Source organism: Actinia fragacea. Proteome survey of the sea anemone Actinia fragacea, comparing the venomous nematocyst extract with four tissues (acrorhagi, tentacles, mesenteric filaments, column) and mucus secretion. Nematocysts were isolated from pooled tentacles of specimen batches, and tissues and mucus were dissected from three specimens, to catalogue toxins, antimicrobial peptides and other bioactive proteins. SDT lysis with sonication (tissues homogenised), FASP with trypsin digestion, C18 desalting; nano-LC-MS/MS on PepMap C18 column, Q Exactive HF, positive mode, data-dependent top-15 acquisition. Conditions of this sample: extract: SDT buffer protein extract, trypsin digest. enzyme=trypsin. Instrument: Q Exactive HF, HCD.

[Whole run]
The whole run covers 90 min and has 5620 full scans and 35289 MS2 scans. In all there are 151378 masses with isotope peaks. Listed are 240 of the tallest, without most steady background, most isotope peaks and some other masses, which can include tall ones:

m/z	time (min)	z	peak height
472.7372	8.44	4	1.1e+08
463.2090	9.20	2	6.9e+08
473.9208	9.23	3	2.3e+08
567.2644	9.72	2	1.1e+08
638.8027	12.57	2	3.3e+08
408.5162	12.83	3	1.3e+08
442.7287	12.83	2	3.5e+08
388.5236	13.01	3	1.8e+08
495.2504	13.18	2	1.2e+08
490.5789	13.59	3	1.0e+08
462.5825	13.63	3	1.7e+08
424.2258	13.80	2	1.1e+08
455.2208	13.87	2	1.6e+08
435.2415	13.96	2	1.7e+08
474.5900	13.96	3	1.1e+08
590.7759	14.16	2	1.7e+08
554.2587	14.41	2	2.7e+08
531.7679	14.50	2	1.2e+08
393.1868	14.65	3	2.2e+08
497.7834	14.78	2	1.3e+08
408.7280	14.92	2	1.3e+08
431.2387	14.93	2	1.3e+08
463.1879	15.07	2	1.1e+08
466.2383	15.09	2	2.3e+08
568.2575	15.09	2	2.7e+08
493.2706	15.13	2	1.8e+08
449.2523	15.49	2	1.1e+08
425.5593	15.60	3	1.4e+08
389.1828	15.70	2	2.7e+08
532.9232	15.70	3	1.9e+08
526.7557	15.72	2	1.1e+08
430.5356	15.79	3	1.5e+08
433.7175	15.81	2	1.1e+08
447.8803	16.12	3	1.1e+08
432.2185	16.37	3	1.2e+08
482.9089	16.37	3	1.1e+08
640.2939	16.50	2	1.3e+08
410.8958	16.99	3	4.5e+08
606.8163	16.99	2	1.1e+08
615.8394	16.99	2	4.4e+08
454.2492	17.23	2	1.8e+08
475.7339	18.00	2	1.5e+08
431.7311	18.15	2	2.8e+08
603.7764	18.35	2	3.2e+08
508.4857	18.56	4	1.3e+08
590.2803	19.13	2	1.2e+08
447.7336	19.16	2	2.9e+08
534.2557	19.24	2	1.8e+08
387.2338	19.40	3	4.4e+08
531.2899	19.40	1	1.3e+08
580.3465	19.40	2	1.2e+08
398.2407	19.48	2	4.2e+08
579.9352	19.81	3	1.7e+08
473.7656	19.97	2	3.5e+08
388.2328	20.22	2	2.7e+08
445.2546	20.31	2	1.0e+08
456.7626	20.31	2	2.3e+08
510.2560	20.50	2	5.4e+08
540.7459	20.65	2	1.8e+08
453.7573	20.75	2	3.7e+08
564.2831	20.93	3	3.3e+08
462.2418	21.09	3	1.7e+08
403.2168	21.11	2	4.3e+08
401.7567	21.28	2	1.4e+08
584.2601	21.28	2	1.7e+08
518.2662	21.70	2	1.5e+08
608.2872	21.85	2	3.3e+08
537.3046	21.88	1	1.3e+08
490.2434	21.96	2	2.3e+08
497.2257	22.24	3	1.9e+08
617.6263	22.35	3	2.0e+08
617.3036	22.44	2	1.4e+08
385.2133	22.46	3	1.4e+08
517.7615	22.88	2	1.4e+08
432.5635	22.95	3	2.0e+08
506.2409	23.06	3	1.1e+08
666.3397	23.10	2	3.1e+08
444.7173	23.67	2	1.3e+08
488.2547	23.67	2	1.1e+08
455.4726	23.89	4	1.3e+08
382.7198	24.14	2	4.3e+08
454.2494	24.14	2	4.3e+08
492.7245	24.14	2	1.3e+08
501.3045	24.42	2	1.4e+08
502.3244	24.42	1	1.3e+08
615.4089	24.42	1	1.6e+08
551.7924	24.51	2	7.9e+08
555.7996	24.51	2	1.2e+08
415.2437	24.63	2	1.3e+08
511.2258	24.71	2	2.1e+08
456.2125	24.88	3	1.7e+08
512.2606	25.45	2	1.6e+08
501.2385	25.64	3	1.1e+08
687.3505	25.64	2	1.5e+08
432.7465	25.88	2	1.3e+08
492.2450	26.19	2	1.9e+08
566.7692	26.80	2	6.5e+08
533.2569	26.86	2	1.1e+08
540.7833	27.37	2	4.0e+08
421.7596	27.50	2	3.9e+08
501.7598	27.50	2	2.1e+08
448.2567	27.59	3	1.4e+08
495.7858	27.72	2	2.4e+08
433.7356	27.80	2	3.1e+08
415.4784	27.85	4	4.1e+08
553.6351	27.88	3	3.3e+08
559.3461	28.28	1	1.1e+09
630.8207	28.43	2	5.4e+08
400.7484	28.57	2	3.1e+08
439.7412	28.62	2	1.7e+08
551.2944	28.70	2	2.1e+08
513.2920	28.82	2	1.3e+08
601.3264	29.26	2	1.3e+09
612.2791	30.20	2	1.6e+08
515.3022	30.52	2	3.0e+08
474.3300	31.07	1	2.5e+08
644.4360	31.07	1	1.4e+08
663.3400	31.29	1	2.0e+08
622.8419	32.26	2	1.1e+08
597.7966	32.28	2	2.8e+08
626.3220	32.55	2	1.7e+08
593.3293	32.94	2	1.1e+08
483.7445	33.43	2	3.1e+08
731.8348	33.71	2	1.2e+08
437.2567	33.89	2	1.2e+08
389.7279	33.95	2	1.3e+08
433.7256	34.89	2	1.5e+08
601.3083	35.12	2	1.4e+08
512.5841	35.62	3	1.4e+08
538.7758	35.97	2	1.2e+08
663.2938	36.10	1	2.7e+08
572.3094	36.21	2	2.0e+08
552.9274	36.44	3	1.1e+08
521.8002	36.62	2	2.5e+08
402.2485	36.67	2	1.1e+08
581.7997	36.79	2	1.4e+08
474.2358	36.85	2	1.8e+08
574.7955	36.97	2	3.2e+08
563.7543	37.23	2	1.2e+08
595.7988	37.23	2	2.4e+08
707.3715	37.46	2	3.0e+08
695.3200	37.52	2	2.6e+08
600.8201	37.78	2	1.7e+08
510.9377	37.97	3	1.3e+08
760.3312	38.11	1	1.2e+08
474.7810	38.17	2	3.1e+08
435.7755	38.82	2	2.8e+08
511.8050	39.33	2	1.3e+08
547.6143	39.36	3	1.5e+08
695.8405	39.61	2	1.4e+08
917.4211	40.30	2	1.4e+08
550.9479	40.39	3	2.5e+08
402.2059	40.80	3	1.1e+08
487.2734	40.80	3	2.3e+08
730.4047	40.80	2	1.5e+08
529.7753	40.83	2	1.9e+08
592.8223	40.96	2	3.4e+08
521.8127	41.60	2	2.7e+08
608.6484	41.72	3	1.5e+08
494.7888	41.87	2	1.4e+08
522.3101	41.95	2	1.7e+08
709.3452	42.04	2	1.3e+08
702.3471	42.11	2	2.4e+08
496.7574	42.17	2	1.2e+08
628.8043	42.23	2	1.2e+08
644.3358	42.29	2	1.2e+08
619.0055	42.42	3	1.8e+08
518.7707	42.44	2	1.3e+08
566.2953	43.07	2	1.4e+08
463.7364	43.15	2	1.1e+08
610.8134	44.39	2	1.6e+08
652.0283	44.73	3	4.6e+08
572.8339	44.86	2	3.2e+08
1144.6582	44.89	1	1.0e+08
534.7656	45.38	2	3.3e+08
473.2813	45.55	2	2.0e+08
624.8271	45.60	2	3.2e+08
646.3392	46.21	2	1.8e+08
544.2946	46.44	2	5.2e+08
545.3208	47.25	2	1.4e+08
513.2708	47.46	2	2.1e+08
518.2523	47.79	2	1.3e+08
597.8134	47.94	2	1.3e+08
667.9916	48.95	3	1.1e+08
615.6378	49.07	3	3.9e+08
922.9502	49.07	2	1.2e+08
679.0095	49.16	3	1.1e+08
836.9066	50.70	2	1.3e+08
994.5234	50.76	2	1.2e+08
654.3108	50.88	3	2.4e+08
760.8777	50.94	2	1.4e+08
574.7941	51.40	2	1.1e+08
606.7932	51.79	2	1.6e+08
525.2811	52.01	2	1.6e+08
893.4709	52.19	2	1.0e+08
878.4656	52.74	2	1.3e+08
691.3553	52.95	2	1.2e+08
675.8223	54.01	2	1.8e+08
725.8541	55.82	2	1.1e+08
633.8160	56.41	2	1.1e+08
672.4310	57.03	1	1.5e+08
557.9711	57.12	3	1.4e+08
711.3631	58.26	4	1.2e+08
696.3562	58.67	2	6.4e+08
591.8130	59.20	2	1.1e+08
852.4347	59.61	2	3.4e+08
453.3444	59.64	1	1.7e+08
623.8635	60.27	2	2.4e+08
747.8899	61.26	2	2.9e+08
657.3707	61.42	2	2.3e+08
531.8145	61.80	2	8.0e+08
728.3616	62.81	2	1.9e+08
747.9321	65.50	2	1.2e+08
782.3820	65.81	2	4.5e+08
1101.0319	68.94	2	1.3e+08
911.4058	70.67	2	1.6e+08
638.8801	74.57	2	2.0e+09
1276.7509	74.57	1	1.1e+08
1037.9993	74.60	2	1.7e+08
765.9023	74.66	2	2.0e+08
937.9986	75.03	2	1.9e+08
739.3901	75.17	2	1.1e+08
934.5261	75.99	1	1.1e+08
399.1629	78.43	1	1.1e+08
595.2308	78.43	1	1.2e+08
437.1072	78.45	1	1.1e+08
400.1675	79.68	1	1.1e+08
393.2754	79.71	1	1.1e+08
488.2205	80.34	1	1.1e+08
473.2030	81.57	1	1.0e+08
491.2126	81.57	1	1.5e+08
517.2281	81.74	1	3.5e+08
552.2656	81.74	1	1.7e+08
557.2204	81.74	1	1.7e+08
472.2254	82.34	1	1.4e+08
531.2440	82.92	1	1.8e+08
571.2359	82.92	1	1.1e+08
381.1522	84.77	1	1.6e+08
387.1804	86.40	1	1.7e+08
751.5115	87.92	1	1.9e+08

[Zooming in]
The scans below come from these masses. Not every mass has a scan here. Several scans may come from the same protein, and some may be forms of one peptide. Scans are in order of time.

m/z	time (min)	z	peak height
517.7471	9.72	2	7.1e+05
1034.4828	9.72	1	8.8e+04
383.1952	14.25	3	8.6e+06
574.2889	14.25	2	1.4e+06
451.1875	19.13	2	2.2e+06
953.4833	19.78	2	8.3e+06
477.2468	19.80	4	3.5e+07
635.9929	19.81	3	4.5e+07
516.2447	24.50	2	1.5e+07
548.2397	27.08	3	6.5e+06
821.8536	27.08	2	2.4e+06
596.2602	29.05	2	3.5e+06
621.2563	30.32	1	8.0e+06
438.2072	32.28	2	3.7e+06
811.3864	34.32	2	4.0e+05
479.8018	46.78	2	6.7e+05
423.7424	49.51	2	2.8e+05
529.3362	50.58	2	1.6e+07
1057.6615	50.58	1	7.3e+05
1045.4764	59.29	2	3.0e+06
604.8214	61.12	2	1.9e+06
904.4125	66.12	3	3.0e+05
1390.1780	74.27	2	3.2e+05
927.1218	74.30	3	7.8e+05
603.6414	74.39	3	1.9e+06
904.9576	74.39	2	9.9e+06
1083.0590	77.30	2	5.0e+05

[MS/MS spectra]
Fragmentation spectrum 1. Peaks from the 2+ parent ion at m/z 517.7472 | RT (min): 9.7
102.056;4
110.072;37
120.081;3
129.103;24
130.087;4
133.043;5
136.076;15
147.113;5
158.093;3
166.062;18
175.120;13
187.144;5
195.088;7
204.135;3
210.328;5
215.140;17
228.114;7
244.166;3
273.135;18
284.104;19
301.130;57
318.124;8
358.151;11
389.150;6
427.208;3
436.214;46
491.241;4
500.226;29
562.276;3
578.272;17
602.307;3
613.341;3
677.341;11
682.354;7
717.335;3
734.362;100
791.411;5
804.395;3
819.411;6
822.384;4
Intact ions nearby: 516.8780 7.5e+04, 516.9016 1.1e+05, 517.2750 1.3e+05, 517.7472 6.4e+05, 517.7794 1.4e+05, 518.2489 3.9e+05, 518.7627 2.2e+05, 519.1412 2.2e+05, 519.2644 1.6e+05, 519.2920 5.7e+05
Matches:
- YHGVSGVC[Carbamidomethyl]R: 99%
Protein: Trefoil factor 2-like (LOC116305200, A0A6P8IY78, Actinia tenebrosa)
Fragment annotation:
102.056;4 <unassigned>
110.072;37 <immonium H>
120.081;3 <unassigned>
129.103;24 <unassigned>
130.087;4 <unassigned>
133.043;5 <immonium C(cam)>
136.076;15 <immonium Y>
147.113;5 <unassigned>
158.093;3 <y1-17>
166.062;18 <unassigned>
175.120;13 <y1>
187.144;5 <unassigned>
195.088;7 <HG internal>
204.135;3 <unassigned>
210.328;5 <unassigned>
215.140;17 <unassigned>
228.114;7 <unassigned>
244.166;3 <unassigned>
273.135;18 <a2>
284.104;19 <unassigned>
301.130;57 <b2>
318.124;8 <y2-17>
358.151;11 <b3>
389.150;6 <unassigned>
427.208;3 <y8-18^2+>
436.214;46 <y8^2+>
491.241;4 <y4>
500.226;29 <unassigned>
562.276;3 <unassigned>
578.272;17 <y5>
602.307;3 <unassigned>
613.341;3 <unassigned>
677.341;11 <y6>
682.354;7 <unassigned>
717.335;3 <y7-17>
734.362;100 <y7>
791.411;5 <unassigned>
804.395;3 <unassigned>
819.411;6 <unassigned>
822.384;4 <unassigned>

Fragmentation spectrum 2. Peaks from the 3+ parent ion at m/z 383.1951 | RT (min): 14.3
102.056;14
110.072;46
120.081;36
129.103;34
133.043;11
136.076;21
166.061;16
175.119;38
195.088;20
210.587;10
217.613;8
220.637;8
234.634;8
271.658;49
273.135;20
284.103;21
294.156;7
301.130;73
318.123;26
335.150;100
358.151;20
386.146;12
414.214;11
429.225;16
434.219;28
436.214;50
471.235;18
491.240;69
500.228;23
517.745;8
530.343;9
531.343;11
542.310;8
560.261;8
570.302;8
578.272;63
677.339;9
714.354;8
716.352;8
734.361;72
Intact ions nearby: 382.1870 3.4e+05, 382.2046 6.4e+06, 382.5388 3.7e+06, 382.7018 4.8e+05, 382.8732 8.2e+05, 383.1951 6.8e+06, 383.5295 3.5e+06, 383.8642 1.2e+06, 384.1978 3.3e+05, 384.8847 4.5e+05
Against scan 1, the neutral mass is about 113.08 Da heavier. Recurring here: scan 1's y1, y4, y5, y6, y7 and y8^2+. Shifted by that mass: scan 1's b2 to 414.214 (b3 here), b3 to 471.235 (b4 here).
Matches:
- IYHGVSGVC[Carbamidomethyl]R: 99%
Protein: Trefoil factor 2-like (LOC116305200, A0A6P8IY78, Actinia tenebrosa)
Fragment annotation:
102.056;14 <unassigned>
110.072;46 <immonium H>
120.081;36 <unassigned>
129.103;34 <unassigned>
133.043;11 <immonium C(cam)>
136.076;21 <immonium Y>
166.061;16 <unassigned>
175.119;38 <y1>
195.088;20 <HG internal>
210.587;10 <unassigned>
217.613;8 <y3^2+>
220.637;8 <unassigned>
234.634;8 <unassigned>
271.658;49 <unassigned>
273.135;20 <YH-28 internal>
284.103;21 <unassigned>
294.156;7 <HGV internal>
301.130;73 <YH internal>
318.123;26 <y2-17>
335.150;100 <y2>
358.151;20 <YHG internal>
386.146;12 <unassigned>
414.214;11 <b3>
429.225;16 <unassigned>
434.219;28 <y3>
436.214;50 <y8^2+>
471.235;18 <b4>
491.240;69 <y4>
500.228;23 <unassigned>
517.745;8 <y9^2+>
530.343;9 <unassigned>
531.343;11 <unassigned>
542.310;8 <a5>
560.261;8 <y5-18>
570.302;8 <b5>
578.272;63 <y5>
677.339;9 <y6>
714.354;8 <b7>
716.352;8 <y7-18>
734.361;72 <y7>

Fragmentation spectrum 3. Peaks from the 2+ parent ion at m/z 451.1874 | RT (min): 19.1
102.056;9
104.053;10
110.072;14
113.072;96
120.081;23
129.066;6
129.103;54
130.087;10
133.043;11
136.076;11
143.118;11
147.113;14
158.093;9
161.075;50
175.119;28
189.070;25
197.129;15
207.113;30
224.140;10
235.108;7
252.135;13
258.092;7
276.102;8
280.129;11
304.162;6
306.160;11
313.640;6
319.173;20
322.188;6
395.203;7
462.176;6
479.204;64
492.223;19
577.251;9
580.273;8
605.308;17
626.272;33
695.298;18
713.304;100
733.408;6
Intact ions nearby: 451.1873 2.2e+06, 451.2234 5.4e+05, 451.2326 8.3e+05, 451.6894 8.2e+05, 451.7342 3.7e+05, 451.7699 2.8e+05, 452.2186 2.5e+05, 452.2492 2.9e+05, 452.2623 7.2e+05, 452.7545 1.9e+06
Matches:
- GMSFC[Carbamidomethyl]SGR: 99%
Protein: Trefoil factor 2-like (LOC116305200, A0A6P8IY78, Actinia tenebrosa)
Fragment annotation:
102.056;9 <unassigned>
104.053;10 <immonium M>
110.072;14 <unassigned>
113.072;96 <unassigned>
120.081;23 <immonium F>
129.066;6 <unassigned>
129.103;54 <unassigned>
130.087;10 <unassigned>
133.043;11 <immonium C(cam)>
136.076;11 <unassigned>
143.118;11 <unassigned>
147.113;14 <unassigned>
158.093;9 <y1-17>
161.075;50 <a2>
175.119;28 <y1>
189.070;25 <b2>
197.129;15 <unassigned>
207.113;30 <SF-28 internal>
224.140;10 <unassigned>
235.108;7 <SF internal>
252.135;13 <unassigned>
258.092;7 <b3-18>
276.102;8 <b3>
280.129;11 <unassigned>
304.162;6 <unassigned>
306.160;11 <unassigned>
313.640;6 <y5^2+>
319.173;20 <y3>
322.188;6 <unassigned>
395.203;7 <unassigned>
462.176;6 <y4-17>
479.204;64 <y4>
492.223;19 <unassigned>
577.251;9 <unassigned>
580.273;8 <unassigned>
605.308;17 <unassigned>
626.272;33 <y5>
695.298;18 <y6-18>
713.304;100 <y6>
733.408;6 <unassigned>

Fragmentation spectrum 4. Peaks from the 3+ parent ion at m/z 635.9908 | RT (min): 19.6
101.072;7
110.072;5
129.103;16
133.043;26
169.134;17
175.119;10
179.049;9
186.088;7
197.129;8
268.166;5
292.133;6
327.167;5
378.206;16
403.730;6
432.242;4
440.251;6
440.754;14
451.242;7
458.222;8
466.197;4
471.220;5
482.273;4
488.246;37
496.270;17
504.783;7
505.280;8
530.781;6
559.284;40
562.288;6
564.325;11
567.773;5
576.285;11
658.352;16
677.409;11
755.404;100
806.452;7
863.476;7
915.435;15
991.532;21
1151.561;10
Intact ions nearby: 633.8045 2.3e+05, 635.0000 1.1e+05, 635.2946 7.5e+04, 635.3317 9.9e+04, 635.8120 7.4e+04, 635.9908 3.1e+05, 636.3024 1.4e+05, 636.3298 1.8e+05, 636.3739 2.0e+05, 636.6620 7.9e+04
Matches:
- KGQHLLEGQC[Carbamidomethyl]PVAPSER: 99%
Protein: Trefoil factor 2-like (LOC116305200, A0A6P8IY78, Actinia tenebrosa)
Fragment annotation:
101.072;7 <immonium Q>
110.072;5 <immonium H>
129.103;16 <unassigned>
133.043;26 <immonium C(cam)>
169.134;17 <PV-28 internal>
175.119;10 <y1>
179.049;9 <unassigned>
186.088;7 <GQ internal>
197.129;8 <PV internal>
268.166;5 <PVA internal>
292.133;6 <unassigned>
327.167;5 <unassigned>
378.206;16 <y7^2+>
403.730;6 <b7^2+>
432.242;4 <b8^2+>
440.251;6 <unassigned>
440.754;14 <unassigned>
451.242;7 <b4>
458.222;8 <y8^2+>
466.197;4 <unassigned>
471.220;5 <y4-17>
482.273;4 <unassigned>
488.246;37 <y4>
496.270;17 <b9^2+>
504.783;7 <unassigned>
505.280;8 <unassigned>
530.781;6 <unassigned>
559.284;40 <y5>
562.288;6 <unassigned>
564.325;11 <b5>
567.773;5 <b10-17^2+>
576.285;11 <b10^2+>
658.352;16 <y6>
677.409;11 <b6>
755.404;100 <y7>
806.452;7 <b7>
863.476;7 <b8>
915.435;15 <y8>
991.532;21 <b9>
1151.561;10 <b10>

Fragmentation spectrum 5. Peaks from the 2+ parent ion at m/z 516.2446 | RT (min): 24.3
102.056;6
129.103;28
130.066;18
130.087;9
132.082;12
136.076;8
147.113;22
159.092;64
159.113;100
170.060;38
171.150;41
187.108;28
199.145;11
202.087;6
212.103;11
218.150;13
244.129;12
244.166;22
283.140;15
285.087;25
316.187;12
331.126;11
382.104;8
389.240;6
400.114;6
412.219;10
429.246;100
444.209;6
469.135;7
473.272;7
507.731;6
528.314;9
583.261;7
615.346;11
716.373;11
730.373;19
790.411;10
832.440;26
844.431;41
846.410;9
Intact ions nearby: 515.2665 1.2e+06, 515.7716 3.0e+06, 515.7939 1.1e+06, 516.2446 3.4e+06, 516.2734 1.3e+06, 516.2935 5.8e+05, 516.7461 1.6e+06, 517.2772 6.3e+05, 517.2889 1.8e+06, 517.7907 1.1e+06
Matches:
- WDDSVPNAK: 99%
Protein: Trefoil factor 2-like (LOC116305200, A0A6P8IY78, Actinia tenebrosa)
Fragment annotation:
102.056;6 <unassigned>
129.103;28 <y1-18>
130.066;18 <unassigned>
130.087;9 <y1-17>
132.082;12 <unassigned>
136.076;8 <unassigned>
147.113;22 <y1>
159.092;64 <immonium W>
159.113;100 <unassigned>
170.060;38 <unassigned>
171.150;41 <unassigned>
187.108;28 <unassigned>
199.145;11 <unassigned>
202.087;6 <unassigned>
212.103;11 <unassigned>
218.150;13 <y2>
244.129;12 <unassigned>
244.166;22 <unassigned>
283.140;15 <PNA internal>
285.087;25 <unassigned>
316.187;12 <unassigned>
331.126;11 <unassigned>
382.104;8 <unassigned>
389.240;6 <unassigned>
400.114;6 <unassigned>
412.219;10 <y4-17>
429.246;100 <y4>
444.209;6 <unassigned>
469.135;7 <unassigned>
473.272;7 <unassigned>
507.731;6 <prec-17^2+>
528.314;9 <y5>
583.261;7 <unassigned>
615.346;11 <y6>
716.373;11 <unassigned>
730.373;19 <y7>
790.411;10 <unassigned>
832.440;26 <unassigned>
844.431;41 <unassigned>
846.410;9 <unassigned>

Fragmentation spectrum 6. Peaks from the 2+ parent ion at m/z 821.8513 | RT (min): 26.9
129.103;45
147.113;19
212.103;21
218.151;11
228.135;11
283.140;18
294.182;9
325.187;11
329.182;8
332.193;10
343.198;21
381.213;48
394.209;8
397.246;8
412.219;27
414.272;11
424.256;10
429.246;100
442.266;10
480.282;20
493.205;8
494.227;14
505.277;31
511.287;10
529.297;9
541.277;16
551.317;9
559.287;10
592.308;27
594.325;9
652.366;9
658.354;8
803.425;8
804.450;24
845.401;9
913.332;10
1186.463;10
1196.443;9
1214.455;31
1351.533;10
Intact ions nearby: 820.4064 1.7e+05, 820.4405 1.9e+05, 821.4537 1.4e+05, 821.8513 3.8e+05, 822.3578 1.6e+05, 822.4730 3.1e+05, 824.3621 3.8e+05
Against scan 5, the neutral mass is about 611.21 Da heavier. Recurring here: scan 5's y1, y2 and y4.
Matches:
- KYC[Carbamidomethyl]C[Carbamidomethyl]WDDSVPNAK: 99%
Protein: Trefoil factor 2-like (LOC116305200, A0A6P8IY78, Actinia tenebrosa)
Fragment annotation:
129.103;45 <y1-18>
147.113;19 <y1>
212.103;21 <unassigned>
218.151;11 <y2>
228.135;11 <unassigned>
283.140;18 <PNA internal>
294.182;9 <unassigned>
325.187;11 <unassigned>
329.182;8 <unassigned>
332.193;10 <y3>
343.198;21 <unassigned>
381.213;48 <unassigned>
394.209;8 <unassigned>
397.246;8 <unassigned>
412.219;27 <y4-17>
414.272;11 <unassigned>
424.256;10 <unassigned>
429.246;100 <y4>
442.266;10 <unassigned>
480.282;20 <unassigned>
493.205;8 <unassigned>
494.227;14 <unassigned>
505.277;31 <unassigned>
511.287;10 <y5-17>
529.297;9 <unassigned>
541.277;16 <unassigned>
551.317;9 <unassigned>
559.287;10 <unassigned>
592.308;27 <unassigned>
594.325;9 <unassigned>
652.366;9 <unassigned>
658.354;8 <unassigned>
803.425;8 <unassigned>
804.450;24 <unassigned>
845.401;9 <y8>
913.332;10 <b6>
1186.463;10 <a9>
1196.443;9 <b9-18>
1214.455;31 <b9>
1351.533;10 <y11>

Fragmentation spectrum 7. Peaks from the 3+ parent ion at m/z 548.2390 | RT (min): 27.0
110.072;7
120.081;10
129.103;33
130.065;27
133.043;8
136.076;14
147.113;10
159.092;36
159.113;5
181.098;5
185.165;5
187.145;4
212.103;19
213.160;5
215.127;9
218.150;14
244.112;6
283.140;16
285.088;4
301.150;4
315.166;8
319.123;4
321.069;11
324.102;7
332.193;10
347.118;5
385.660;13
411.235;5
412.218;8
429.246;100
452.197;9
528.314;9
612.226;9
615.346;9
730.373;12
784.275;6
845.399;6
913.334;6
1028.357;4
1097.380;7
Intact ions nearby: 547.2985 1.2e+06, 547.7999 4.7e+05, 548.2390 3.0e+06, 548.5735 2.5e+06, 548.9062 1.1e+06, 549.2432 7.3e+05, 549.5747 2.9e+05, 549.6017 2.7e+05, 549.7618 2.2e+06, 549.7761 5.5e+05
Same neutral mass as scan 6, in a different charge state and at about the same time. Recurring here: scan 6's b6, y1, y2, y3, y4 and y8.
Matches:
- KYC[Carbamidomethyl]C[Carbamidomethyl]WDDSVPNAK: 99%
Protein: Trefoil factor 2-like (LOC116305200, A0A6P8IY78, Actinia tenebrosa)
Fragment annotation:
110.072;7 <unassigned>
120.081;10 <unassigned>
129.103;33 <y1-18>
130.065;27 <unassigned>
133.043;8 <immonium C(cam)>
136.076;14 <immonium Y>
147.113;10 <y1>
159.092;36 <immonium W>
159.113;5 <unassigned>
181.098;5 <unassigned>
185.165;5 <unassigned>
187.145;4 <unassigned>
212.103;19 <PN internal>
213.160;5 <unassigned>
215.127;9 <y4^2+>
218.150;14 <y2>
244.112;6 <unassigned>
283.140;16 <PNA internal>
285.088;4 <unassigned>
301.150;4 <unassigned>
315.166;8 <y3-17>
319.123;4 <C[Carbamidomethyl]W-28 internal>
321.069;11 <C[Carbamidomethyl]C[Carbamidomethyl] internal>
324.102;7 <YC[Carbamidomethyl] internal>
332.193;10 <y3>
347.118;5 <C[Carbamidomethyl]W internal>
385.660;13 <unassigned>
411.235;5 <y4-18>
412.218;8 <y4-17>
429.246;100 <y4>
452.197;9 <b3>
528.314;9 <y5>
612.226;9 <b4>
615.346;9 <y6>
730.373;12 <y7>
784.275;6 <unassigned>
845.399;6 <y8>
913.334;6 <b6>
1028.357;4 <b7>
1097.380;7 <b8-18>

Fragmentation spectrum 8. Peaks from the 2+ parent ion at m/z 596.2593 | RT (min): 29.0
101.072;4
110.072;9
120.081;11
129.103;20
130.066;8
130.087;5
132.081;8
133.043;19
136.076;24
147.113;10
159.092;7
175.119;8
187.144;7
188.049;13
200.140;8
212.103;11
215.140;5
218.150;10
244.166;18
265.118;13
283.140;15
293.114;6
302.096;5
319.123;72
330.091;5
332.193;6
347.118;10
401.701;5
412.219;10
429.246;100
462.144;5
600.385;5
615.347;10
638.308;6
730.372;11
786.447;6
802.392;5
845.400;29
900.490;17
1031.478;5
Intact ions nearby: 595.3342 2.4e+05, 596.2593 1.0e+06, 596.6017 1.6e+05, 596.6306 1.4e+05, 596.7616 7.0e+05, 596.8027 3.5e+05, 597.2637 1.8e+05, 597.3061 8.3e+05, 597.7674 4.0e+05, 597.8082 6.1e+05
Relative to scan 5, the neutral mass is about 160.03 Da heavier. Shared peaks include that scan's y1, y2, y4, y6 and y7.
Matches:
- C[Carbamidomethyl]WDDSVPNAK: 99%
Protein: Trefoil factor 2-like (LOC116305200, A0A6P8IY78, Actinia tenebrosa)
Fragment annotation:
101.072;4 <unassigned>
110.072;9 <unassigned>
120.081;11 <unassigned>
129.103;20 <y1-18>
130.066;8 <unassigned>
130.087;5 <y1-17>
132.081;8 <unassigned>
133.043;19 <a1>
136.076;24 <unassigned>
147.113;10 <y1>
159.092;7 <immonium W>
175.119;8 <unassigned>
187.144;7 <unassigned>
188.049;13 <unassigned>
200.140;8 <y2-18>
212.103;11 <PN internal>
215.140;5 <unassigned>
218.150;10 <y2>
244.166;18 <unassigned>
265.118;13 <unassigned>
283.140;15 <PNA internal>
293.114;6 <unassigned>
302.096;5 <unassigned>
319.123;72 <a2>
330.091;5 <unassigned>
332.193;6 <y3>
347.118;10 <b2>
401.701;5 <unassigned>
412.219;10 <y4-17>
429.246;100 <y4>
462.144;5 <b3>
600.385;5 <unassigned>
615.347;10 <y6>
638.308;6 <unassigned>
730.372;11 <y7>
786.447;6 <unassigned>
802.392;5 <unassigned>
845.400;29 <y8>
900.490;17 <unassigned>
1031.478;5 <y9>

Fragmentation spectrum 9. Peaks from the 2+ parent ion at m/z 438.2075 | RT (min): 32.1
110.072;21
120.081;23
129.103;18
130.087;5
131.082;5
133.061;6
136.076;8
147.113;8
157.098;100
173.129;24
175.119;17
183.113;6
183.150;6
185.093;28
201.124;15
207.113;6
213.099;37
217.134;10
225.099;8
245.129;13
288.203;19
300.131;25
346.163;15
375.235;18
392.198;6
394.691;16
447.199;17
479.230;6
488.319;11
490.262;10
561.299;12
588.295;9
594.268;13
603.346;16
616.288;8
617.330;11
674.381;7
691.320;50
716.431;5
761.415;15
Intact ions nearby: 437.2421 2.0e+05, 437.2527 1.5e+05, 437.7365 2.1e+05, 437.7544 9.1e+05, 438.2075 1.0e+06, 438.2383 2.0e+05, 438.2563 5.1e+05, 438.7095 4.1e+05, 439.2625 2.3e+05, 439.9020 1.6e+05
Matches:
- SPPFFSHG: 99%
Protein: Uncharacterized protein LOC116294985 (LOC116294985, A0A6P8I0Y9, Actinia tenebrosa)
Fragment annotation:
110.072;21 <immonium H>
120.081;23 <immonium F>
129.103;18 <unassigned>
130.087;5 <unassigned>
131.082;5 <unassigned>
133.061;6 <unassigned>
136.076;8 <unassigned>
147.113;8 <unassigned>
157.098;100 <a2>
173.129;24 <unassigned>
175.119;17 <unassigned>
183.113;6 <unassigned>
183.150;6 <unassigned>
185.093;28 <b2>
201.124;15 <unassigned>
207.113;6 <unassigned>
213.099;37 <y2>
217.134;10 <PF-28 internal>
225.099;8 <SH internal>
245.129;13 <PF internal>
288.203;19 <unassigned>
300.131;25 <y3>
346.163;15 <y6^2+>
375.235;18 <unassigned>
392.198;6 <PFF internal>
394.691;16 <y7^2+>
447.199;17 <y4>
479.230;6 <PFFS internal>
488.319;11 <unassigned>
490.262;10 <unassigned>
561.299;12 <unassigned>
588.295;9 <unassigned>
594.268;13 <y5>
603.346;16 <unassigned>
616.288;8 <PFFSH internal>
617.330;11 <unassigned>
674.381;7 <unassigned>
691.320;50 <y6>
716.431;5 <unassigned>
761.415;15 <unassigned>

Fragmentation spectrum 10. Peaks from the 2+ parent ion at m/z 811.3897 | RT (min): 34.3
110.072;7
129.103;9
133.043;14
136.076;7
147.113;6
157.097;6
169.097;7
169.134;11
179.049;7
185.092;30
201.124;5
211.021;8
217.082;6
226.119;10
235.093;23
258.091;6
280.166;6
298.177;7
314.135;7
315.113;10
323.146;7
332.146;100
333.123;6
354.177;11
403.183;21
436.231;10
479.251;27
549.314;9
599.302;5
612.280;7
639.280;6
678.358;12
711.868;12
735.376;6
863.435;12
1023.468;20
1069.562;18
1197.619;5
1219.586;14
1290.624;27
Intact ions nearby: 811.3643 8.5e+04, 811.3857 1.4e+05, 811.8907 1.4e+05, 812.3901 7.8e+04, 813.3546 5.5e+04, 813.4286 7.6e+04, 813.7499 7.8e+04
Matches:
- GQHLLEGQC[Carbamidomethyl]PVAPSE: 99%
Protein: Trefoil factor 2-like (LOC116305200, A0A6P8IY78, Actinia tenebrosa)
Fragment annotation:
110.072;7 <immonium H>
129.103;9 <unassigned>
133.043;14 <immonium C(cam)>
136.076;7 <unassigned>
147.113;6 <unassigned>
157.097;6 <PS-28 internal>
169.097;7 <AP internal>
169.134;11 <unassigned>
179.049;7 <unassigned>
185.092;30 <PS internal>
201.124;5 <unassigned>
211.021;8 <unassigned>
217.082;6 <y2-18>
226.119;10 <unassigned>
235.093;23 <y2>
258.091;6 <C[Carbamidomethyl]P internal>
280.166;6 <unassigned>
298.177;7 <unassigned>
314.135;7 <y3-18>
315.113;10 <unassigned>
323.146;7 <b3>
332.146;100 <y3>
333.123;6 <unassigned>
354.177;11 <unassigned>
403.183;21 <y4>
436.231;10 <b4>
479.251;27 <unassigned>
549.314;9 <b5>
599.302;5 <y6>
612.280;7 <unassigned>
639.280;6 <unassigned>
678.358;12 <b6>
711.868;12 <unassigned>
735.376;6 <b7>
863.435;12 <b8>
1023.468;20 <b9>
1069.562;18 <unassigned>
1197.619;5 <unassigned>
1219.586;14 <b11>
1290.624;27 <b12>

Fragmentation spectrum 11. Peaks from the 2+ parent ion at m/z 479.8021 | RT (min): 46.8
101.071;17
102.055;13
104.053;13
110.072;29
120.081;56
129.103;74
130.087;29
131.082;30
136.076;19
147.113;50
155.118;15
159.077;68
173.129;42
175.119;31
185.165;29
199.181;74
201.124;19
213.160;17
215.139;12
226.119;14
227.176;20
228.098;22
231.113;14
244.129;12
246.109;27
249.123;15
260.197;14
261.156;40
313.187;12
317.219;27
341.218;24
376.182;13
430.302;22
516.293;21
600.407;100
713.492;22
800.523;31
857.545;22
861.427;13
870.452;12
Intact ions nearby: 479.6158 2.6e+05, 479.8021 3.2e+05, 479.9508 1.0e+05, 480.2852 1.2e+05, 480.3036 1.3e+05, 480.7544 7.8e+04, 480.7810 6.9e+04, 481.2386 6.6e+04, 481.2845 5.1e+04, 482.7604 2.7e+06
Matches:
- TGSIGLLGIK: 99%
Protein: Uncharacterized protein LOC116294985 (LOC116294985, A0A6P8I0Y9, Actinia tenebrosa)
Fragment annotation:
101.071;17 <unassigned>
102.055;13 <unassigned>
104.053;13 <unassigned>
110.072;29 <unassigned>
120.081;56 <unassigned>
129.103;74 <y1-18>
130.087;29 <y1-17>
131.082;30 <a2>
136.076;19 <unassigned>
147.113;50 <y1>
155.118;15 <unassigned>
159.077;68 <b2>
173.129;42 <SI-28 internal>
175.119;31 <unassigned>
185.165;29 <unassigned>
199.181;74 <LL-28 internal>
201.124;19 <SI internal>
213.160;17 <unassigned>
215.139;12 <unassigned>
226.119;14 <unassigned>
227.176;20 <LL internal>
228.098;22 <b3-18>
231.113;14 <unassigned>
244.129;12 <unassigned>
246.109;27 <b3>
249.123;15 <unassigned>
260.197;14 <y2>
261.156;40 <unassigned>
313.187;12 <unassigned>
317.219;27 <y3>
341.218;24 <GLLG internal>
376.182;13 <unassigned>
430.302;22 <y4>
516.293;21 <unassigned>
600.407;100 <y6>
713.492;22 <y7>
800.523;31 <y8>
857.545;22 <y9>
861.427;13 <unassigned>
870.452;12 <unassigned>

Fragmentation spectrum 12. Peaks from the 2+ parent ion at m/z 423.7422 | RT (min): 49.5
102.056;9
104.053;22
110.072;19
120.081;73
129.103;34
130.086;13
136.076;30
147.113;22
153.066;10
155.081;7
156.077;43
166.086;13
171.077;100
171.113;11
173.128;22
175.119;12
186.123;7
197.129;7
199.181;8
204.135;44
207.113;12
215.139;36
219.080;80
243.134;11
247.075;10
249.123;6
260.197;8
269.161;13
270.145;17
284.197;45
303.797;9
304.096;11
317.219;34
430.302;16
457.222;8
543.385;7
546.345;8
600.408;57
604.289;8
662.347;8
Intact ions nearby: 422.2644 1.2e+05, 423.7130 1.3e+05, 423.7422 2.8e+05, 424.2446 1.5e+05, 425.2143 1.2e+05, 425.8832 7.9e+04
Matches:
- DMGLLLGK: 99%
Protein: Alanine--glyoxylate aminotransferase 2, mitochondrial (LOC116306337, A0A6P8J3S5, Actinia tenebrosa)
Fragment annotation:
102.056;9 <unassigned>
104.053;22 <immonium M>
110.072;19 <unassigned>
120.081;73 <unassigned>
129.103;34 <y1-18>
130.086;13 <y1-17>
136.076;30 <unassigned>
147.113;22 <y1>
153.066;10 <unassigned>
155.081;7 <unassigned>
156.077;43 <unassigned>
166.086;13 <unassigned>
171.077;100 <unassigned>
171.113;11 <unassigned>
173.128;22 <unassigned>
175.119;12 <unassigned>
186.123;7 <y2-18>
197.129;7 <unassigned>
199.181;8 <unassigned>
204.135;44 <y2>
207.113;12 <unassigned>
215.139;36 <unassigned>
219.080;80 <a2>
243.134;11 <unassigned>
247.075;10 <b2>
249.123;6 <unassigned>
260.197;8 <unassigned>
269.161;13 <unassigned>
270.145;17 <unassigned>
284.197;45 <GLL internal>
303.797;9 <unassigned>
304.096;11 <b3>
317.219;34 <y3>
430.302;16 <y4>
457.222;8 <unassigned>
543.385;7 <y5>
546.345;8 <unassigned>
600.408;57 <y6>
604.289;8 <unassigned>
662.347;8 <unassigned>

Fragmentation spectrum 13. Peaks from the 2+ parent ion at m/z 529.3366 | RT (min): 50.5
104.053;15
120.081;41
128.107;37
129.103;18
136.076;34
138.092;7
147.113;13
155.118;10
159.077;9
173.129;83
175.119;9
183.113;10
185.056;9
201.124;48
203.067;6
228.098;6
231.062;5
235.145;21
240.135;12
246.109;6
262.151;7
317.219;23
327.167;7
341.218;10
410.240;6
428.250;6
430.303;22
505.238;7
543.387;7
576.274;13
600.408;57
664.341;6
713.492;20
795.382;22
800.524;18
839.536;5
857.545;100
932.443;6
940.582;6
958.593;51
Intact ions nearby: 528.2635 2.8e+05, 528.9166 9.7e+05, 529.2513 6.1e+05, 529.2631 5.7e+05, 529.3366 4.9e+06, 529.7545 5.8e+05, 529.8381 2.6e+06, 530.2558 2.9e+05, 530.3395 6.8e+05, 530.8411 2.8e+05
Compared with scan 11, the neutral mass is about 99.07 Da heavier. Shared peaks include scan 11's y1, y3, y4, y6, y7, y8 and y9.
Matches:
- VTGSIGLLGIK: 99%
Protein: Uncharacterized protein LOC116294985 (LOC116294985, A0A6P8I0Y9, Actinia tenebrosa)
Fragment annotation:
104.053;15 <unassigned>
120.081;41 <unassigned>
128.107;37 <unassigned>
129.103;18 <y1-18>
136.076;34 <unassigned>
138.092;7 <unassigned>
147.113;13 <y1>
155.118;10 <unassigned>
159.077;9 <TG internal>
173.129;83 <a2>
175.119;9 <unassigned>
183.113;10 <b2-18>
185.056;9 <unassigned>
201.124;48 <b2>
203.067;6 <unassigned>
228.098;6 <TGS-18 internal>
231.062;5 <unassigned>
235.145;21 <unassigned>
240.135;12 <b3-18>
246.109;6 <TGS internal>
262.151;7 <unassigned>
317.219;23 <y3>
327.167;7 <b4-18>
341.218;10 <GLLG internal>
410.240;6 <unassigned>
428.250;6 <unassigned>
430.303;22 <y4>
505.238;7 <unassigned>
543.387;7 <y5>
576.274;13 <unassigned>
600.408;57 <y6>
664.341;6 <unassigned>
713.492;20 <y7>
795.382;22 <unassigned>
800.524;18 <y8>
839.536;5 <y9-18>
857.545;100 <y9>
932.443;6 <unassigned>
940.582;6 <y10-18>
958.593;51 <y10>

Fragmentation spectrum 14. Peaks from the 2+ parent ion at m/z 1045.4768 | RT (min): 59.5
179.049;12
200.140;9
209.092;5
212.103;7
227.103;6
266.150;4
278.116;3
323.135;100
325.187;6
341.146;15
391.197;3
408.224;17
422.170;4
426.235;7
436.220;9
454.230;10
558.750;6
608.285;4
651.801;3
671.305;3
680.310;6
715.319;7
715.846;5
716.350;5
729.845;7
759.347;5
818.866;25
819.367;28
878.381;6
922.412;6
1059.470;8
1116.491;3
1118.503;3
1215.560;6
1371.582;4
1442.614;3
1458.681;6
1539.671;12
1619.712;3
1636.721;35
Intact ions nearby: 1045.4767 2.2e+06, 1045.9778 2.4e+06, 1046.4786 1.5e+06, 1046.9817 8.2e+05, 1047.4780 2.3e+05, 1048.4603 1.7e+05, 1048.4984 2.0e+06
Matches:
- EPNLPPAGC[Carbamidomethyl]YIYHGVSGVC[Carbamidomethyl]: 99%
Protein: Trefoil factor 2-like (LOC116305200, A0A6P8IY78, Actinia tenebrosa)
Fragment annotation:
179.049;12 <y1>
200.140;9 <unassigned>
209.092;5 <b2-18>
212.103;7 <PN internal>
227.103;6 <b2>
266.150;4 <PPA internal>
278.116;3 <y2>
323.135;100 <b3-18>
325.187;6 <PNL internal>
341.146;15 <b3>
391.197;3 <unassigned>
408.224;17 <unassigned>
422.170;4 <y4>
426.235;7 <a4>
436.220;9 <b4-18>
454.230;10 <b4>
558.750;6 <unassigned>
608.285;4 <unassigned>
651.801;3 <unassigned>
671.305;3 <unassigned>
680.310;6 <unassigned>
715.319;7 <y7>
715.846;5 <unassigned>
716.350;5 <unassigned>
729.845;7 <unassigned>
759.347;5 <unassigned>
818.866;25 <y15^2+>
819.367;28 <y15^2+ M+1>
878.381;6 <y8>
922.412;6 <unassigned>
1059.470;8 <unassigned>
1116.491;3 <unassigned>
1118.503;3 <unassigned>
1215.560;6 <unassigned>
1371.582;4 <y12>
1442.614;3 <y13>
1458.681;6 <unassigned>
1539.671;12 <y14>
1619.712;3 <unassigned>
1636.721;35 <y15>

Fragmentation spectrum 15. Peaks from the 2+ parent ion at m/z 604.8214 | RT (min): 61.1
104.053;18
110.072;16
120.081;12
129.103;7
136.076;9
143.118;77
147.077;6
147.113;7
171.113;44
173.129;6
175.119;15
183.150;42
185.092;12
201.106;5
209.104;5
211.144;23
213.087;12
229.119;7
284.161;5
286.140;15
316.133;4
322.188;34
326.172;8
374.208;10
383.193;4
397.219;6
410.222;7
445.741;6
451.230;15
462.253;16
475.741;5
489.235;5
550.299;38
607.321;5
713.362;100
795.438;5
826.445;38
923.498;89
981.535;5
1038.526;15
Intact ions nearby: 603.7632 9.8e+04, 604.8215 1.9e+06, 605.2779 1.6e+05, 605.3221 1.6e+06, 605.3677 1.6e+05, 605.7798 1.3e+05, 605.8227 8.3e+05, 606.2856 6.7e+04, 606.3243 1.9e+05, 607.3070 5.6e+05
Matches:
- EVYPAVVFER: 75%
Protein: Mitotic spindle assembly checkpoint protein MAD2B (LOC116305147, A0A6P8IYE4, Actinia tenebrosa), if the peptide is right
Fragment annotation:
104.053;18 <unassigned>
110.072;16 <unassigned>
120.081;12 <immonium F>
129.103;7 <unassigned>
136.076;9 <immonium Y>
143.118;77 <unassigned>
147.077;6 <unassigned>
147.113;7 <unassigned>
171.113;44 <unassigned>
173.129;6 <unassigned>
175.119;15 <y1>
183.150;42 <unassigned>
185.092;12 <unassigned>
201.106;5 <unassigned>
209.104;5 <unassigned>
211.144;23 <unassigned>
213.087;12 <unassigned>
229.119;7 <b2>
284.161;5 <unassigned>
286.140;15 <unassigned>
316.133;4 <unassigned>
322.188;34 <unassigned>
326.172;8 <unassigned>
374.208;10 <unassigned>
383.193;4 <unassigned>
397.219;6 <unassigned>
410.222;7 <unassigned>
445.741;6 <unassigned>
451.230;15 <y3>
462.253;16 <unassigned>
475.741;5 <unassigned>
489.235;5 <b4>
550.299;38 <y4>
607.321;5 <unassigned>
713.362;100 <unassigned>
795.438;5 <unassigned>
826.445;38 <unassigned>
923.498;89 <unassigned>
981.535;5 <unassigned>
1038.526;15 <unassigned>

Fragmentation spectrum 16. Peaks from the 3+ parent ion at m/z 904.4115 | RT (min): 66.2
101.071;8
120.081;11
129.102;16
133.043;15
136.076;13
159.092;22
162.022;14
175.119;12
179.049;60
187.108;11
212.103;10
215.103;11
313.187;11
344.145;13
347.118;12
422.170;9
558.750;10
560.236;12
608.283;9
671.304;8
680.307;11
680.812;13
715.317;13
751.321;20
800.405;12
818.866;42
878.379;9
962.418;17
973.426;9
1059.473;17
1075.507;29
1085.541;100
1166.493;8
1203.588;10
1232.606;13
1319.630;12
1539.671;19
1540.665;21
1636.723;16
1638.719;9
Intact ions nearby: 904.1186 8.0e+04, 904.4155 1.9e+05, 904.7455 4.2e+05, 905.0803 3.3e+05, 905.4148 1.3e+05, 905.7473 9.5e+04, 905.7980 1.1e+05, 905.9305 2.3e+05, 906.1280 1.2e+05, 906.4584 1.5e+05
Against scan 14, the neutral mass is about 621.27 Da heavier. Shared peaks include that scan's y1, y4, y7, y8, y14, y15 and y15^2+. Shifted by that mass: scan 14's b3 to 962.418 (b7 here), b4 to 1075.507 (b8 here).
Matches:
- WC[Carbamidomethyl]FKEPNLPPAGC[Carbamidomethyl]YIYHGVSGVC[Carbamidomethyl]: 90%
Protein: Trefoil factor 2-like (LOC116305200, A0A6P8IY78, Actinia tenebrosa)
Fragment annotation:
101.071;8 <unassigned>
120.081;11 <immonium F>
129.102;16 <unassigned>
133.043;15 <immonium C(cam)>
136.076;13 <immonium Y>
159.092;22 <immonium W>
162.022;14 <unassigned>
175.119;12 <unassigned>
179.049;60 <y1>
187.108;11 <VS internal>
212.103;10 <PN internal>
215.103;11 <unassigned>
313.187;11 <unassigned>
344.145;13 <unassigned>
347.118;12 <b2>
422.170;9 <y4>
558.750;10 <unassigned>
560.236;12 <unassigned>
608.283;9 <unassigned>
671.304;8 <unassigned>
680.307;11 <unassigned>
680.812;13 <unassigned>
715.317;13 <y7>
751.321;20 <b5>
800.405;12 <unassigned>
818.866;42 <y15^2+>
878.379;9 <y8>
962.418;17 <b7>
973.426;9 <unassigned>
1059.473;17 <unassigned>
1075.507;29 <b8>
1085.541;100 <unassigned>
1166.493;8 <unassigned>
1203.588;10 <unassigned>
1232.606;13 <unassigned>
1319.630;12 <unassigned>
1539.671;19 <y14>
1540.665;21 <b13-17>
1636.723;16 <y15>
1638.719;9 <unassigned>

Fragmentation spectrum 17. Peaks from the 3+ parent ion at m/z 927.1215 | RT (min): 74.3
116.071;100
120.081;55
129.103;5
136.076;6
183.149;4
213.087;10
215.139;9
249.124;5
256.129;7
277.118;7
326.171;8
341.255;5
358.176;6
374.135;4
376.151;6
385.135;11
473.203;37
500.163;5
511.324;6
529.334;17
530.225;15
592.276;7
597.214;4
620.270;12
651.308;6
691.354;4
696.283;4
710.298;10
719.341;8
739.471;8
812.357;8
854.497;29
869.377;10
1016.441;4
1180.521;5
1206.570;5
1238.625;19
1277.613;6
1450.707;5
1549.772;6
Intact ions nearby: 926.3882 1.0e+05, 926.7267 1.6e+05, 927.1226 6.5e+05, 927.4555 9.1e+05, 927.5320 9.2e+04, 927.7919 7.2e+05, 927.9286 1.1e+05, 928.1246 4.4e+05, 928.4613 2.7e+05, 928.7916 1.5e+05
Matches:
- KLVSTPIDPDGDPDVGPNAGPPYDFVP: 90%
Protein: Uncharacterized protein LOC116294985 (LOC116294985, A0A6P8I0Y9, Actinia tenebrosa)
Fragment annotation:
116.071;100 <y1>
120.081;55 <immonium F>
129.103;5 <unassigned>
136.076;6 <immonium Y>
183.149;4 <unassigned>
213.087;10 <DP internal>
215.139;9 <y2>
249.124;5 <unassigned>
256.129;7 <unassigned>
277.118;7 <unassigned>
326.171;8 <PID internal>
341.255;5 <b3>
358.176;6 <PPY internal>
374.135;4 <unassigned>
376.151;6 <PYD internal>
385.135;11 <DPDG internal>
473.203;37 <PPYD internal>
500.163;5 <unassigned>
511.324;6 <b5-18>
529.334;17 <b5>
530.225;15 <unassigned>
592.276;7 <unassigned>
597.214;4 <PDGDPD internal>
620.270;12 <PPYDF internal>
651.308;6 <unassigned>
691.354;4 <unassigned>
696.283;4 <unassigned>
710.298;10 <unassigned>
719.341;8 <y6-18>
739.471;8 <b7>
812.357;8 <unassigned>
854.497;29 <b8>
869.377;10 <unassigned>
1016.441;4 <unassigned>
1180.521;5 <unassigned>
1206.570;5 <unassigned>
1238.625;19 <b12>
1277.613;6 <unassigned>
1450.707;5 <b14>
1549.772;6 <b15>

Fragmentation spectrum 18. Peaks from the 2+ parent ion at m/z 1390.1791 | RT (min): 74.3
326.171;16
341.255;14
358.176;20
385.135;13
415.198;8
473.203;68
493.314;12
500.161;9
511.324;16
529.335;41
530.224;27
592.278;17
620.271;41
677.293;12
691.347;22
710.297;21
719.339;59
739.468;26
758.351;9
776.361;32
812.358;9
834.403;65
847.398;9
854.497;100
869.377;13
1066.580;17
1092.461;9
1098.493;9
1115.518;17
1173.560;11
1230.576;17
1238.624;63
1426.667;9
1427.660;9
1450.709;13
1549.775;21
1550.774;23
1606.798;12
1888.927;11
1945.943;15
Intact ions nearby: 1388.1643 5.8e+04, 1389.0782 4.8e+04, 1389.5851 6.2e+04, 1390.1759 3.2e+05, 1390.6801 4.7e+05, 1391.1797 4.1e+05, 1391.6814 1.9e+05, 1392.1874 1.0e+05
The same neutral mass as scan 17, at another charge and at about the same time. Recurring here: scan 17's b3, b5, b7, b8, b12, b14 and b15.
Matches:
- KLVSTPIDPDGDPDVGPNAGPPYDFVP: 90%
Protein: Uncharacterized protein LOC116294985 (LOC116294985, A0A6P8I0Y9, Actinia tenebrosa)
Fragment annotation:
326.171;16 <PID internal>
341.255;14 <b3>
358.176;20 <PPY internal>
385.135;13 <DPDG internal>
415.198;8 <GPPY internal>
473.203;68 <PPYD internal>
493.314;12 <unassigned>
500.161;9 <unassigned>
511.324;16 <b5-18>
529.335;41 <b5>
530.224;27 <unassigned>
592.278;17 <unassigned>
620.271;41 <PPYDF internal>
677.293;12 <unassigned>
691.347;22 <unassigned>
710.297;21 <unassigned>
719.339;59 <y6-18>
739.468;26 <b7>
758.351;9 <unassigned>
776.361;32 <unassigned>
812.358;9 <unassigned>
834.403;65 <y7>
847.398;9 <unassigned>
854.497;100 <b8>
869.377;13 <unassigned>
1066.580;17 <b10>
1092.461;9 <unassigned>
1098.493;9 <unassigned>
1115.518;17 <unassigned>
1173.560;11 <y11>
1230.576;17 <y12>
1238.624;63 <b12>
1426.667;9 <y14-18>
1427.660;9 <y14-17>
1450.709;13 <b14>
1549.775;21 <b15>
1550.774;23 <b15 M+1>
1606.798;12 <b16>
1888.927;11 <b19>
1945.943;15 <b20>

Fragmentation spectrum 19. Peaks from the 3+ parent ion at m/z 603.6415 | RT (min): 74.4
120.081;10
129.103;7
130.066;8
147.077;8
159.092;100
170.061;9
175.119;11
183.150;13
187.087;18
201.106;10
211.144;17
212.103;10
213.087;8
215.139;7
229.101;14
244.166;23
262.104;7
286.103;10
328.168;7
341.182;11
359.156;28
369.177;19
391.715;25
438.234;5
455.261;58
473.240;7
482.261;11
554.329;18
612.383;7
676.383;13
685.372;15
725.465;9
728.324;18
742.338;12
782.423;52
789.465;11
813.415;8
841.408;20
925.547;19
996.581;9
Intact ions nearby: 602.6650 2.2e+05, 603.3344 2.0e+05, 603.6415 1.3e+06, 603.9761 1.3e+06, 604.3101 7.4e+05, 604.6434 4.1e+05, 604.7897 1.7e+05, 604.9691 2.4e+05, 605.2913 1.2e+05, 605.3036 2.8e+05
Matches:
- IPFDPDGVWPMVPNPK: 99%
Protein: Uncharacterized protein LOC116294985 (LOC116294985, A0A6P8I0Y9, Actinia tenebrosa)
Fragment annotation:
120.081;10 <immonium F>
129.103;7 <y1-18>
130.066;8 <unassigned>
147.077;8 <unassigned>
159.092;100 <immonium W>
170.061;9 <unassigned>
175.119;11 <unassigned>
183.150;13 <a2>
187.087;18 <unassigned>
201.106;10 <PM-28 internal>
211.144;17 <b2>
212.103;10 <PN internal>
213.087;8 <DP internal>
215.139;7 <unassigned>
229.101;14 <PM internal>
244.166;23 <y2>
262.104;7 <unassigned>
286.103;10 <unassigned>
328.168;7 <PMV internal>
341.182;11 <y3-17>
359.156;28 <unassigned>
369.177;19 <PDGV internal>
391.715;25 <y7^2+>
438.234;5 <y4-17>
455.261;58 <y4>
473.240;7 <b4>
482.261;11 <unassigned>
554.329;18 <y5>
612.383;7 <unassigned>
676.383;13 <unassigned>
685.372;15 <y6>
725.465;9 <unassigned>
728.324;18 <unassigned>
742.338;12 <b7>
782.423;52 <y7>
789.465;11 <unassigned>
813.415;8 <a8>
841.408;20 <b8>
925.547;19 <unassigned>
996.581;9 <unassigned>

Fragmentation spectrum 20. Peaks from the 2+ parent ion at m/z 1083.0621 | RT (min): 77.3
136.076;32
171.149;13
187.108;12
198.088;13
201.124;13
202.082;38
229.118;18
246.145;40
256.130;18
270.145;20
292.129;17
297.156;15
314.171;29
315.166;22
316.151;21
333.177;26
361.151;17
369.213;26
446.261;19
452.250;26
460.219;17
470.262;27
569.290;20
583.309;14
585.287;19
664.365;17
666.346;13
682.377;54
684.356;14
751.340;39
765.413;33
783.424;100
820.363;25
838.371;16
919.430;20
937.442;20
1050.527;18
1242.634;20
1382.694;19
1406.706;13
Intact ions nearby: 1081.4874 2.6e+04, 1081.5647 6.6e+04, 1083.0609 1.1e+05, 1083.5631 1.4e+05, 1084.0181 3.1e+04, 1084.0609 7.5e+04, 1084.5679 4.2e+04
Matches:
- IVDPGTLSPFGSAYQSVLSNI: 90%
Protein: Uncharacterized protein LOC116294985 (LOC116294985, A0A6P8I0Y9, Actinia tenebrosa)
Fragment annotation:
136.076;32 <immonium Y>
171.149;13 <unassigned>
187.108;12 <unassigned>
198.088;13 <unassigned>
201.124;13 <unassigned>
202.082;38 <unassigned>
229.118;18 <y2-17>
246.145;40 <y2>
256.130;18 <PGT internal>
270.145;20 <unassigned>
292.129;17 <FGS internal>
297.156;15 <unassigned>
314.171;29 <unassigned>
315.166;22 <y3-18>
316.151;21 <y3-17>
333.177;26 <y3>
361.151;17 <unassigned>
369.213;26 <PGTL internal>
446.261;19 <y4>
452.250;26 <unassigned>
460.219;17 <PFGSA internal>
470.262;27 <unassigned>
569.290;20 <unassigned>
583.309;14 <b6>
585.287;19 <unassigned>
664.365;17 <unassigned>
666.346;13 <unassigned>
682.377;54 <unassigned>
684.356;14 <unassigned>
751.340;39 <unassigned>
765.413;33 <b8-18>
783.424;100 <b8>
820.363;25 <unassigned>
838.371;16 <unassigned>
919.430;20 <unassigned>
937.442;20 <unassigned>
1050.527;18 <unassigned>
1242.634;20 <b13>
1382.694;19 <y13>
1406.706;13 <unassigned>

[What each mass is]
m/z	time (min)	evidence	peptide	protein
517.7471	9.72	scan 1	YHGVSGVC[Carbamidomethyl]R	Trefoil factor 2-like (A0A6P8IY78)
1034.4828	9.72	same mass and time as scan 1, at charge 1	YHGVSGVC[Carbamidomethyl]R	Trefoil factor 2-like (A0A6P8IY78)
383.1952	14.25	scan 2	IYHGVSGVC[Carbamidomethyl]R	Trefoil factor 2-like (A0A6P8IY78)
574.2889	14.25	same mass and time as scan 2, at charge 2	IYHGVSGVC[Carbamidomethyl]R	Trefoil factor 2-like (A0A6P8IY78)
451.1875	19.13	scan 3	GMSFC[Carbamidomethyl]SGR	Trefoil factor 2-like (A0A6P8IY78)
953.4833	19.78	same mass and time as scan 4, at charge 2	KGQHLLEGQC[Carbamidomethyl]PVAPSER	Trefoil factor 2-like (A0A6P8IY78)
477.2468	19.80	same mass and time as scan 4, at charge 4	KGQHLLEGQC[Carbamidomethyl]PVAPSER	Trefoil factor 2-like (A0A6P8IY78)
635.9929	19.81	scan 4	KGQHLLEGQC[Carbamidomethyl]PVAPSER	Trefoil factor 2-like (A0A6P8IY78)
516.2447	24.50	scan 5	WDDSVPNAK	Trefoil factor 2-like (A0A6P8IY78)
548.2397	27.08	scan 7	KYC[Carbamidomethyl]C[Carbamidomethyl]WDDSVPNAK	Trefoil factor 2-like (A0A6P8IY78)
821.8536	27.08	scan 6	KYC[Carbamidomethyl]C[Carbamidomethyl]WDDSVPNAK	Trefoil factor 2-like (A0A6P8IY78)
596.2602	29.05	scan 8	C[Carbamidomethyl]WDDSVPNAK	Trefoil factor 2-like (A0A6P8IY78)
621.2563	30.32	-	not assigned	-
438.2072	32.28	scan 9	SPPFFSHG	Uncharacterized protein LOC116294985 (A0A6P8I0Y9)
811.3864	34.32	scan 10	GQHLLEGQC[Carbamidomethyl]PVAPSE	Trefoil factor 2-like (A0A6P8IY78)
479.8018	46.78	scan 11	TGSIGLLGIK	Uncharacterized protein LOC116294985 (A0A6P8I0Y9)
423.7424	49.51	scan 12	DMGLLLGK	Alanine--glyoxylate aminotransferase 2, mitochondrial (A0A6P8J3S5)
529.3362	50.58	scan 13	VTGSIGLLGIK	Uncharacterized protein LOC116294985 (A0A6P8I0Y9)
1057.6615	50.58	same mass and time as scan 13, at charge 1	VTGSIGLLGIK	Uncharacterized protein LOC116294985 (A0A6P8I0Y9)
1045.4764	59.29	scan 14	EPNLPPAGC[Carbamidomethyl]YIYHGVSGVC[Carbamidomethyl]	Trefoil factor 2-like (A0A6P8IY78)
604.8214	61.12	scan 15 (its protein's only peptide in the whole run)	EVYPAVVFER (uncertain)	Mitotic spindle assembly checkpoint protein MAD2B (A0A6P8IYE4), if the peptide is right (rests on one peptide)
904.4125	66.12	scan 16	WC[Carbamidomethyl]FKEPNLPPAGC[Carbamidomethyl]YIYHGVSGVC[Carbamidomethyl]	Trefoil factor 2-like (A0A6P8IY78)
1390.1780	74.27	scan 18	KLVSTPIDPDGDPDVGPNAGPPYDFVP	Uncharacterized protein LOC116294985 (A0A6P8I0Y9)
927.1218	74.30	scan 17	KLVSTPIDPDGDPDVGPNAGPPYDFVP	Uncharacterized protein LOC116294985 (A0A6P8I0Y9)
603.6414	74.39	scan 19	IPFDPDGVWPMVPNPK	Uncharacterized protein LOC116294985 (A0A6P8I0Y9)
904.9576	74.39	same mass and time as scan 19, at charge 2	IPFDPDGVWPMVPNPK	Uncharacterized protein LOC116294985 (A0A6P8I0Y9)
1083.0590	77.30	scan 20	IVDPGTLSPFGSAYQSVLSNI	Uncharacterized protein LOC116294985 (A0A6P8I0Y9)

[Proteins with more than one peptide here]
- Scans 1, 2, 3, 4, 5, 6, 7, 8, 10, 14 and 16: 10 peptides of Trefoil factor 2-like (LOC116305200, A0A6P8IY78, Actinia tenebrosa). These scans cover residues 74-90, 106-142 and 154-161 of its 171 residues.
- Scans 9, 11, 13, 17, 18, 19 and 20: 6 peptides of Uncharacterized protein LOC116294985 (LOC116294985, A0A6P8I0Y9, Actinia tenebrosa). These scans cover residues 196-216, 268-286, 999-1014 and 1069-1095 of its 1095 residues.